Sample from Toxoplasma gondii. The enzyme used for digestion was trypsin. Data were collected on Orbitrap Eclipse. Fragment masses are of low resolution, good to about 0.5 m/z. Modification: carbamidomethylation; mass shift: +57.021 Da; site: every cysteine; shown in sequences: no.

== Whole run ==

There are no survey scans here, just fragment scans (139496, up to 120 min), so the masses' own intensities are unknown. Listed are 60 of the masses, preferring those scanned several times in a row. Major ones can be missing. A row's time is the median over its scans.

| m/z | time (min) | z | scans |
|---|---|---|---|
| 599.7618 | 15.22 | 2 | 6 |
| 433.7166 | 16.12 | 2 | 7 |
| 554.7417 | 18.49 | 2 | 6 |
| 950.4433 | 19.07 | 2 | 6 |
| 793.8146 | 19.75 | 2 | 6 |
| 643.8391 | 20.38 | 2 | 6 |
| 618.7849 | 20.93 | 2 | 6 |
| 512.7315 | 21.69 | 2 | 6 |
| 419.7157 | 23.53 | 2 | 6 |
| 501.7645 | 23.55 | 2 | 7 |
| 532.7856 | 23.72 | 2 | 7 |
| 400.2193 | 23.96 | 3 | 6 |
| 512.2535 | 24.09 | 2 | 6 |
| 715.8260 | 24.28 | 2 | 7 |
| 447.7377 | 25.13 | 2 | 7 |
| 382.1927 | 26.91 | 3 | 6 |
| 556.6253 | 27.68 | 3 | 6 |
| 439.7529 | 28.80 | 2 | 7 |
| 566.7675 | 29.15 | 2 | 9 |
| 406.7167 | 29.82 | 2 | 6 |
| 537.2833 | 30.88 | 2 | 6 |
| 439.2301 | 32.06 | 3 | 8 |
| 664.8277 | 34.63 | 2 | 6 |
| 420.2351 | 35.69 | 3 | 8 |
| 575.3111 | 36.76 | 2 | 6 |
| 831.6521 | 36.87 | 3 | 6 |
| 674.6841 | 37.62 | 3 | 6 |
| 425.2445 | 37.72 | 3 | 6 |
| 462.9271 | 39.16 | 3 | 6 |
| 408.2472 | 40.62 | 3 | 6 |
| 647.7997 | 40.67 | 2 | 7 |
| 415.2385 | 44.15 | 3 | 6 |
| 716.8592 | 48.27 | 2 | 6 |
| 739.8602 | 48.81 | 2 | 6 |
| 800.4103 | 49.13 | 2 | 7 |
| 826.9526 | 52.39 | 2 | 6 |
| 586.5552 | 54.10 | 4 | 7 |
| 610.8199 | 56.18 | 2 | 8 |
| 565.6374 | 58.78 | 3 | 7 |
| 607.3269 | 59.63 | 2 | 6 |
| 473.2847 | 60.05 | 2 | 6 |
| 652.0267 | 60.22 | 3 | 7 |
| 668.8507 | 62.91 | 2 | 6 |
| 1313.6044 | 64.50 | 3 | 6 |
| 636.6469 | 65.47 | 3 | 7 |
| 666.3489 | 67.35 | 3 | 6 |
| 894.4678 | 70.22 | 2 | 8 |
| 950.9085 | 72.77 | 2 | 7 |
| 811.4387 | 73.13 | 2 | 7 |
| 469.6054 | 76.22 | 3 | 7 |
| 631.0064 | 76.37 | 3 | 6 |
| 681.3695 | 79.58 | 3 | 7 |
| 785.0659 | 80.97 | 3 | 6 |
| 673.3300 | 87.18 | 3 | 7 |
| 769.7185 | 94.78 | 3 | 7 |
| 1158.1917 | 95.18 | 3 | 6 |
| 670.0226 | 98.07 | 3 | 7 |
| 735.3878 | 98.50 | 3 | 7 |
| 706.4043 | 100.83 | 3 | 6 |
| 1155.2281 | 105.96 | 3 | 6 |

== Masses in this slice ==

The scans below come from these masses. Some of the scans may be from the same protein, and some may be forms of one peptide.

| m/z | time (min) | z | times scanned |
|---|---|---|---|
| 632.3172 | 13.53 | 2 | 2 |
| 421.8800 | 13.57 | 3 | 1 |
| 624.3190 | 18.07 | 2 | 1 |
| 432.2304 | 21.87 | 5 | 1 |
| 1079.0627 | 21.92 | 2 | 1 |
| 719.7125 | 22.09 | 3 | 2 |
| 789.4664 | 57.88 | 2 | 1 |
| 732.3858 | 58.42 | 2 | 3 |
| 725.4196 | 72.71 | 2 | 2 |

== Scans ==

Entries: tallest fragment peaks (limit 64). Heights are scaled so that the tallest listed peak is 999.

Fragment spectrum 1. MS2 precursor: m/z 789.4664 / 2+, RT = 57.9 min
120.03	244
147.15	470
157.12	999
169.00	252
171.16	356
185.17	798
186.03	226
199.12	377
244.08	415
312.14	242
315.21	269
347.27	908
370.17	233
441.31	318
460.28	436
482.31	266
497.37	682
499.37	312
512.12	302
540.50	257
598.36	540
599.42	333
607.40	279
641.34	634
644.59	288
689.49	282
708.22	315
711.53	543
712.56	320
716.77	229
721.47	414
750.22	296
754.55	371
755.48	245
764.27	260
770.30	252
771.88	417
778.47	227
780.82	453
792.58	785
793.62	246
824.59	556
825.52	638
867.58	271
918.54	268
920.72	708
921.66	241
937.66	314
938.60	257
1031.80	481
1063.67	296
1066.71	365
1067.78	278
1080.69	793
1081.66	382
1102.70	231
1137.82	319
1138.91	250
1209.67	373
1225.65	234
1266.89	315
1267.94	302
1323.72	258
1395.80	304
Shortlist: {"TPIEAEIIITPPRK": "confident"}
Explained peaks:
147.15: y1
497.37: y4
598.36: y5
711.53: y6
824.59: y7
937.66: y8
1066.71: y9
1137.82: y10
1266.89: y11
199.12: b2
312.14: b3
441.31: b4
641.34: b6
754.55: b7
867.58: b8
1063.67: b10-H2O
171.16: a2
780.82: parent-H2O^2
712.56: y6+i
1067.78: y9+i
1138.91: y10+i
1267.94: y11+i

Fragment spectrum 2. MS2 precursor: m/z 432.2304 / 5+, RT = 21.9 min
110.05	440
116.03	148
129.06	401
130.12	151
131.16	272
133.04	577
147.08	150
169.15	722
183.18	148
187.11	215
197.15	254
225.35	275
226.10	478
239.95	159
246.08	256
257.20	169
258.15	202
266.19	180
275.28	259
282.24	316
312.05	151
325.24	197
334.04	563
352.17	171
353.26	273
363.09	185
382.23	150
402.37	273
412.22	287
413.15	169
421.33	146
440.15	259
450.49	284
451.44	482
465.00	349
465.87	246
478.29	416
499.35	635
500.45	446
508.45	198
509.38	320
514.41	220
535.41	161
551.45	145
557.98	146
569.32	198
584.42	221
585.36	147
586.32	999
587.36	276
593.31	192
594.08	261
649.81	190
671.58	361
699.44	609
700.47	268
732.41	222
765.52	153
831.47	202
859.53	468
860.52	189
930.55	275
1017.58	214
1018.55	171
Shortlist: {"LPVSGHPKPGAVSACLSSHQK": "confident"}
Explained peaks:
147.08: y1
275.28: y2
412.22: y3
499.35: y4
586.32: y5
699.44: y6
859.53: y7
930.55: y8
1017.58: y9
509.38: y9^2
671.58: y13^2
257.20: y2-H2O
569.32: y5-NH3
183.18: a2
282.24: a3
649.81: b14^2 or y19^3
110.05: imm(H)
587.36: y5+i
700.47: y6+i
860.52: y7+i
1018.55: y9+i

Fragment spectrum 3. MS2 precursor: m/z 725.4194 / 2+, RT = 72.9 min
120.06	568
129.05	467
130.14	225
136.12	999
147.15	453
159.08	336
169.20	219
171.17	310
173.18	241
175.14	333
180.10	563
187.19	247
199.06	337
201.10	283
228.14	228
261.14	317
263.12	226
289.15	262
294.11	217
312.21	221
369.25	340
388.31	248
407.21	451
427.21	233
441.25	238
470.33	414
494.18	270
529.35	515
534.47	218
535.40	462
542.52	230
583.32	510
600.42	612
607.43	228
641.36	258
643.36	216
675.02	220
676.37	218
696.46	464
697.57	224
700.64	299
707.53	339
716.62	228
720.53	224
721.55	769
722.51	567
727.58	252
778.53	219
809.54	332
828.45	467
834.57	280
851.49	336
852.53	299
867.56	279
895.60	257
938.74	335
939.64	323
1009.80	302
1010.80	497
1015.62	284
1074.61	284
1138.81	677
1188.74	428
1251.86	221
Relative to scan 1, the neutral mass is about 128.09 Da lighter. Shared peaks include scan 1's b2, b3, b4, b6 and b8. Shifted by that mass: that scan's y4 to 369.25 (y3 here), y5 to 470.33 (y4 here), y6 to 583.32 (y5 here), y7 to 696.46 (y6 here), y8 to 809.54 (y7 here).
Shortlist: {"TPIEAEIIITPPR": "confident"}
Explained peaks:
175.14: y1
369.25: y3
470.33: y4
583.32: y5
696.46: y6
809.54: y7
938.74: y8
1009.80: y9
1138.81: y10
1251.86: y11
675.02: y12^2
199.06: b2
312.21: b3
441.25: b4
641.36: b6
867.56: b8
294.11: b3-H2O
494.18: b5-H2O
171.17: a2
716.62: parent-H2O^2
697.57: y6+i

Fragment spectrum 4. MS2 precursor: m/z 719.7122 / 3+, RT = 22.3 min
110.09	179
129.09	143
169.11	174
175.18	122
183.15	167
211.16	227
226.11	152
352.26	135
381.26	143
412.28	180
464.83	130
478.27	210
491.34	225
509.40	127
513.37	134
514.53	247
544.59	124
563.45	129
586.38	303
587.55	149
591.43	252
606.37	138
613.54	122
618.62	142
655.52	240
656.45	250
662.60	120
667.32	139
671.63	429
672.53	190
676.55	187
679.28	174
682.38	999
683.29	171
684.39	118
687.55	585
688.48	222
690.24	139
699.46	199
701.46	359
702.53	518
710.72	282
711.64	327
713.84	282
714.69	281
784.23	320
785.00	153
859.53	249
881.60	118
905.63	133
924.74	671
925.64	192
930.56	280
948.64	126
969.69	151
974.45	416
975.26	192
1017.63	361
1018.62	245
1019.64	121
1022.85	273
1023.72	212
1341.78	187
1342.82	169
The same neutral mass as scan 2, at another charge and at about the same time. Recurring here: scan 2's y3, y5, y6, y7, y8, y9, y9^2 and y13^2.
Shortlist: {"LPVSGHPKPGAVSACLSSHQK": "confident"}
Explained peaks:
412.28: y3
586.38: y5
699.46: y6
859.53: y7
930.56: y8
1017.63: y9
509.40: y9^2
1341.78: y13
671.63: y13^2
784.23: y15^2
924.74: y18^2
974.45: y19^2
1022.85: y20^2
682.38: y20^3
211.16: b2
591.43: b6
381.26: b12^3
662.60: y13-H2O^2
183.15: a2
563.45: a6
713.84: parent-H2O^3
110.09: imm(H)
587.55: y5+i
1018.62: y9+i
1342.82: y13+i

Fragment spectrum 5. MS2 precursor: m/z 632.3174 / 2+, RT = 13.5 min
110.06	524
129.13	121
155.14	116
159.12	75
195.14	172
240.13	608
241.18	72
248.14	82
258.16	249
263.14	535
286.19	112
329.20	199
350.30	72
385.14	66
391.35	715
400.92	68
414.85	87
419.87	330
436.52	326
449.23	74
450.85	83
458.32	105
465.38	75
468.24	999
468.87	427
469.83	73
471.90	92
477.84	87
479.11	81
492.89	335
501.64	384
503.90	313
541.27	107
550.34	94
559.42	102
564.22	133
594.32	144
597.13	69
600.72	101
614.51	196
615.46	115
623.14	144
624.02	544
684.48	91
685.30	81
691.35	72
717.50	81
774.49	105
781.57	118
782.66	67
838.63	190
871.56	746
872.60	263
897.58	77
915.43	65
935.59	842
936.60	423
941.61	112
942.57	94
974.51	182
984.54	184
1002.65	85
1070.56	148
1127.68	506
Shortlist: {"ASVAPGPPHM(ox)QR": "confident"}
Explained peaks:
684.48: y5
781.57: y6
391.35: y6^2
838.63: y7
419.87: y7^2
935.59: y8
468.24: y8^2
503.90: y9^2
597.13: y11^2
159.12: b2
258.16: b3
329.20: b4
286.19: y2-NH3
240.13: b3-H2O
465.38: b6-H2O
110.06: imm(H)
782.66: y6+i
936.60: y8+i

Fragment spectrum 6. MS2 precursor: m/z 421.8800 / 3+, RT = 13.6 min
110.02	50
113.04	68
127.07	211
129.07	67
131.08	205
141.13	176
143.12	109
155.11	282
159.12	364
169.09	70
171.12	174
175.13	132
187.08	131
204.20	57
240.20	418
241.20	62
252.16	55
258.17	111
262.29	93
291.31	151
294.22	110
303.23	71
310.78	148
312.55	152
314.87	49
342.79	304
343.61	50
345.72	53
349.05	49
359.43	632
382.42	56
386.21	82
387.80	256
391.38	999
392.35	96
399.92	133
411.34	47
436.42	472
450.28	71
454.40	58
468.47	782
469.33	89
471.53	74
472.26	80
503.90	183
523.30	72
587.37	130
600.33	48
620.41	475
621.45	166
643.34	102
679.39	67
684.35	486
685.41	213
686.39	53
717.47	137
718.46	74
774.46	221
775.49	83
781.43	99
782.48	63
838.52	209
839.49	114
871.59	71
The same neutral mass as scan 5, in a different charge state and at about the same time. The peaks in common include scan 5's b2, b3, y5, y6, y6^2, y7, y8^2 and y9^2.
Shortlist: {"ASVAPGPPHM(ox)QR": "confident"}
Explained peaks:
175.13: y1
303.23: y2
450.28: y3
587.37: y4
294.22: y4^2
684.35: y5
342.79: y5^2
781.43: y6
391.38: y6^2
838.52: y7
468.47: y8^2
503.90: y9^2
159.12: b2
258.17: b3
141.13: b2-H2O
240.20: b3-H2O
472.26: b10-H2O^2
131.08: a2
110.02: imm(H)
685.41: y5+i
782.48: y6+i
839.49: y7+i

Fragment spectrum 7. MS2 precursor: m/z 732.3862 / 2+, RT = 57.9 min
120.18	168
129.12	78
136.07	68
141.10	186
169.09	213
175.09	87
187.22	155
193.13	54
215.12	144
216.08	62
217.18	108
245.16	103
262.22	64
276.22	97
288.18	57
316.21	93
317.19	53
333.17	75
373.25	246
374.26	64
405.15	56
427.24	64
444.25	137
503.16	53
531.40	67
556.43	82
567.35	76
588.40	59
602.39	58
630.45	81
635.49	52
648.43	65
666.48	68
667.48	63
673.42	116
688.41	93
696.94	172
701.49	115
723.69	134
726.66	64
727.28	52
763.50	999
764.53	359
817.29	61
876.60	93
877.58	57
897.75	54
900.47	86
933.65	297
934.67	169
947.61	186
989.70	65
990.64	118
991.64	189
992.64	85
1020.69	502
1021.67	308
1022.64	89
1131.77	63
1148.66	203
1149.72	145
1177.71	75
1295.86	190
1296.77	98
Shortlist: {"APFQSGLPVYQTR": "confident"}
Explained peaks:
175.09: y1
276.22: y2
567.35: y4
666.48: y5
763.50: y6
876.60: y7
933.65: y8
1020.69: y9
1148.66: y10
1295.86: y11
696.94: y12^2
169.09: b2
316.21: b3
444.25: b4
531.40: b5
588.40: b6
701.49: b7
897.75: b9
373.25: y6-H2O^2
1131.77: y10-NH3
427.24: b4-NH3
141.10: a2
288.18: a3
673.42: a7
723.69: parent-H2O^2
120.18: imm(F)
136.07: imm(Y)
764.53: y6+i
877.58: y7+i
934.67: y8+i
1021.67: y9+i
1149.72: y10+i
1296.77: y11+i

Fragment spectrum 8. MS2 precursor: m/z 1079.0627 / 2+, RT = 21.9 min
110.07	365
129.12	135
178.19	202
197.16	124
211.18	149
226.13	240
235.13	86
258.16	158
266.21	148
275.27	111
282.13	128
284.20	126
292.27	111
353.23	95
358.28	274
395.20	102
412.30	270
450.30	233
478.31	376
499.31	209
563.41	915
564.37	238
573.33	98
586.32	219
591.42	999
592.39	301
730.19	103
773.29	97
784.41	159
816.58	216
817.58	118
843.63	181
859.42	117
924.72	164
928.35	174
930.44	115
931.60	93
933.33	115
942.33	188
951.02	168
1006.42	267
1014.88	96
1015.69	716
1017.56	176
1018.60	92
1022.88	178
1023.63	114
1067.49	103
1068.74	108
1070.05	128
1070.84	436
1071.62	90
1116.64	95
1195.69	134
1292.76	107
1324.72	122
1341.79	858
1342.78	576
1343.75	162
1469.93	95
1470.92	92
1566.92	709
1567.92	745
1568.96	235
Same neutral mass as scan 4, at another charge and at about the same time. The peaks in common include that scan's y3, y5, y7, y8, y9, y13, y18^2 and y20^2.
Shortlist: {"LPVSGHPKPGAVSACLSSHQK": "confident"}
Explained peaks:
275.27: y2
412.30: y3
499.31: y4
586.32: y5
859.42: y7
930.44: y8
1017.56: y9
1116.64: y10
1341.79: y13
1469.93: y14
1566.92: y15
924.72: y18^2
1022.88: y20^2
211.18: b2
591.42: b6
816.58: b8
730.19: b15^2
258.16: y2-NH3
395.20: y3-NH3
1324.72: y13-NH3
843.63: y16-H2O^2
292.27: b3-H2O
573.33: b6-H2O
563.41: a6
1070.05: parent-H2O^2
110.07: imm(H)
592.39: b6+i
817.58: b8+i
1018.60: y9+i
1342.78: y13+i
1470.92: y14+i
1567.92: y15+i

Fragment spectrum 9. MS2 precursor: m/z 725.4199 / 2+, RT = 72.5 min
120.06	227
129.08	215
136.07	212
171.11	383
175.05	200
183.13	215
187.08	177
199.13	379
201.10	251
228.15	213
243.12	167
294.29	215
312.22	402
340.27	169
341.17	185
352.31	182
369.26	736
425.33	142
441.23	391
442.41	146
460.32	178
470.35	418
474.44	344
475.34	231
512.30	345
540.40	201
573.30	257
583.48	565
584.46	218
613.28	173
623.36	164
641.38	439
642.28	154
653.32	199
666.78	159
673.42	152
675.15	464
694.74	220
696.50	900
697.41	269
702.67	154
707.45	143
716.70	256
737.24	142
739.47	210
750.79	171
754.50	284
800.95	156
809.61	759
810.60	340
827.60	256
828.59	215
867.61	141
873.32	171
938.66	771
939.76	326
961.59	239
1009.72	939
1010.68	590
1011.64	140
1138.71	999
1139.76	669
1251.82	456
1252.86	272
The same precursor as scan 3 and at about the same time. Recurring here: scan 3's y5, y6, y7, y8, y9, y10, y11 and y12^2.
Shortlist: {"TPIEAEIIITPPR": "confident"}
Explained peaks:
175.05: y1
369.26: y3
470.35: y4
583.48: y5
696.50: y6
809.61: y7
938.66: y8
1009.72: y9
1138.71: y10
1251.82: y11
675.15: y12^2
199.13: b2
312.22: b3
441.23: b4
512.30: b5
641.38: b6
754.50: b7
867.61: b8
352.31: y3-NH3
294.29: b3-H2O
623.36: b6-H2O
171.11: a2
716.70: parent-H2O^2
442.41: b4+i
584.46: y5+i
642.28: b6+i
697.41: y6+i
810.60: y7+i
939.76: y8+i
1010.68: y9+i
1139.76: y10+i
1252.86: y11+i

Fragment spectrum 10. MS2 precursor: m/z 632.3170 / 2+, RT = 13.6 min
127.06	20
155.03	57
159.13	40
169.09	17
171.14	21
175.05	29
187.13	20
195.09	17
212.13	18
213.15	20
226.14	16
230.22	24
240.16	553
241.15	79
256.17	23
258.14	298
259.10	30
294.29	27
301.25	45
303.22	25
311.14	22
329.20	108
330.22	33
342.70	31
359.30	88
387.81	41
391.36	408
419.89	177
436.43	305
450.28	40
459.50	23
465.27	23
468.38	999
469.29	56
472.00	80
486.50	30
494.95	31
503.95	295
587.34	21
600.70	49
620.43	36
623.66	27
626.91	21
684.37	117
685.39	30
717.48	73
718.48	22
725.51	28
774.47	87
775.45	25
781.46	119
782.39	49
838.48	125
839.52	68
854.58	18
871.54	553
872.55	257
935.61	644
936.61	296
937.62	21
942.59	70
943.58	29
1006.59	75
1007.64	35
The same precursor as scan 5 and at about the same time. Shared peaks include scan 5's y5, y6, y6^2, y7, y7^2, y8, y8^2 and y9^2.
Shortlist: {"ASVAPGPPHM(ox)QR": "confident"}
Explained peaks:
175.05: y1
303.22: y2
450.28: y3
587.34: y4
684.37: y5
781.46: y6
391.36: y6^2
838.48: y7
419.89: y7^2
935.61: y8
468.38: y8^2
1006.59: y9
503.95: y9^2
159.13: b2
258.14: b3
329.20: b4
240.16: b3-H2O
311.14: b4-H2O
465.27: b6-H2O
230.22: a3
301.25: a4
685.39: y5+i
782.39: y6+i
839.52: y7+i
936.61: y8+i
1007.64: y9+i

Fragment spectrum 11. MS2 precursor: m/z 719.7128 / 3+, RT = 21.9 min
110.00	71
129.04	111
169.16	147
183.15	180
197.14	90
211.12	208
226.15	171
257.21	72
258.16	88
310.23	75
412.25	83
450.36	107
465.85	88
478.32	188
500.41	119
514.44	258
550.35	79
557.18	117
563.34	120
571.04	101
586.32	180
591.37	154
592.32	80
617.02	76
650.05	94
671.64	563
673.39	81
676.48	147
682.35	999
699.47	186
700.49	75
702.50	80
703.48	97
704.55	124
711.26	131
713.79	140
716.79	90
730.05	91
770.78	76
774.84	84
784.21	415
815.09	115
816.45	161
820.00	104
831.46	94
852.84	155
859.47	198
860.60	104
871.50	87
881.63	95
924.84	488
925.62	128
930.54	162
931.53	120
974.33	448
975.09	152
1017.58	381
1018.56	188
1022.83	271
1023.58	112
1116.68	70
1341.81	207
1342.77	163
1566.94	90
Same neutral mass as scan 2, at another charge and at about the same time. Recurring here: scan 2's y3, y5, y6, y7, y8, y9 and y13^2.
Shortlist: {"LPVSGHPKPGAVSACLSSHQK": "confident"}
Explained peaks:
412.25: y3
586.32: y5
699.47: y6
859.47: y7
930.54: y8
465.85: y8^2
1017.58: y9
1116.68: y10
1341.81: y13
671.64: y13^2
1566.94: y15
784.21: y15^2
852.84: y16^2
924.84: y18^2
617.02: y18^3
974.33: y19^2
1022.83: y20^2
682.35: y20^3
211.12: b2
310.23: b3
591.37: b6
816.45: b8
571.04: b12^2
730.05: b15^2
257.21: y2-H2O
258.16: y2-NH3
183.15: a2
650.05: b14^2 or y19^3
713.79: parent-H2O^3
110.00: imm(H)
592.32: b6+i
700.49: y6+i
860.60: y7+i
931.53: y8+i
1018.56: y9+i
1342.77: y13+i

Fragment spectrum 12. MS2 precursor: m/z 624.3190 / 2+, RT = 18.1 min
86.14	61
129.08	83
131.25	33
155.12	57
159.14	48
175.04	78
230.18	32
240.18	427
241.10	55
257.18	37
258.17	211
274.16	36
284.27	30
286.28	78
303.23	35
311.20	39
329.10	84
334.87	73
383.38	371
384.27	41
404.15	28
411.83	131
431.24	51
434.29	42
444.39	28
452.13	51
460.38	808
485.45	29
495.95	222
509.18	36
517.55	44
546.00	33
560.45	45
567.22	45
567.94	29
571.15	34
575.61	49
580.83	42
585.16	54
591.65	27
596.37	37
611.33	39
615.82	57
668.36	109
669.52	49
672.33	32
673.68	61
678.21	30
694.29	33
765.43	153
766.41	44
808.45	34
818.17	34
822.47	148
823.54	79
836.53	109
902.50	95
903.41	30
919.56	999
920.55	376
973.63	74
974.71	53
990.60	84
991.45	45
Relative to scan 6, this peptide measures about 15.99 Da lighter. The peaks in common include scan 6's b2, b3, y1 and y2. Moved by the same mass, divided by the ion's charge: scan 6's y3 to 434.29, y5 to 668.36, y6 to 765.43, y6^2 to 383.38, y7 to 822.47.
Shortlist: {"ASVAPGPPHMQR": "confident"}
Explained peaks:
175.04: y1
303.23: y2
434.29: y3
668.36: y5
765.43: y6
383.38: y6^2
822.47: y7
411.83: y7^2
919.56: y8
460.38: y8^2
990.60: y9
495.95: y9^2
159.14: b2
258.17: b3
329.10: b4
286.28: y2-NH3
902.50: y8-NH3
240.18: b3-H2O
311.20: b4-H2O
131.25: a2
230.18: a3
669.52: y5+i
766.41: y6+i
823.54: y7+i
903.41: y8-NH3+i
920.55: y8+i
991.45: y9+i

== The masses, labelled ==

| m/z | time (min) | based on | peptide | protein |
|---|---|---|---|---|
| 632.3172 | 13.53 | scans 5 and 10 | ASVAPGPPHM(ox)QR | Uncharacterized protein (A0A125YRH1) |
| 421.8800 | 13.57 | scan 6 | ASVAPGPPHM(ox)QR | Uncharacterized protein (A0A125YRH1) |
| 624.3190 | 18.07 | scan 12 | ASVAPGPPHMQR | Uncharacterized protein (A0A125YRH1) |
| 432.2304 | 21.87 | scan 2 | LPVSGHPKPGAVSACLSSHQK | Uncharacterized protein (A0A125YRH1) |
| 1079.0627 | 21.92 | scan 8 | LPVSGHPKPGAVSACLSSHQK | Uncharacterized protein (A0A125YRH1) |
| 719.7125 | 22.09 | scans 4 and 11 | LPVSGHPKPGAVSACLSSHQK | Uncharacterized protein (A0A125YRH1) |
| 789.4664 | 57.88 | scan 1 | TPIEAEIIITPPRK | Uncharacterized protein (A0A125YRH1) |
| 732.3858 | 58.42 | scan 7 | APFQSGLPVYQTR | Uncharacterized protein (A0A125YRH1) |
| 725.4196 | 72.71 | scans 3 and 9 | TPIEAEIIITPPR | Uncharacterized protein (A0A125YRH1) |

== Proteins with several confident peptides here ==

- Scans 1, 2, 3, 4, 5, 6, 7, 8, 9, 10, 11 and 12: 5 peptides of Uncharacterized protein (TGME49_320030, A0A125YRH1). These scans cover residues 545-604 of its 752 residues.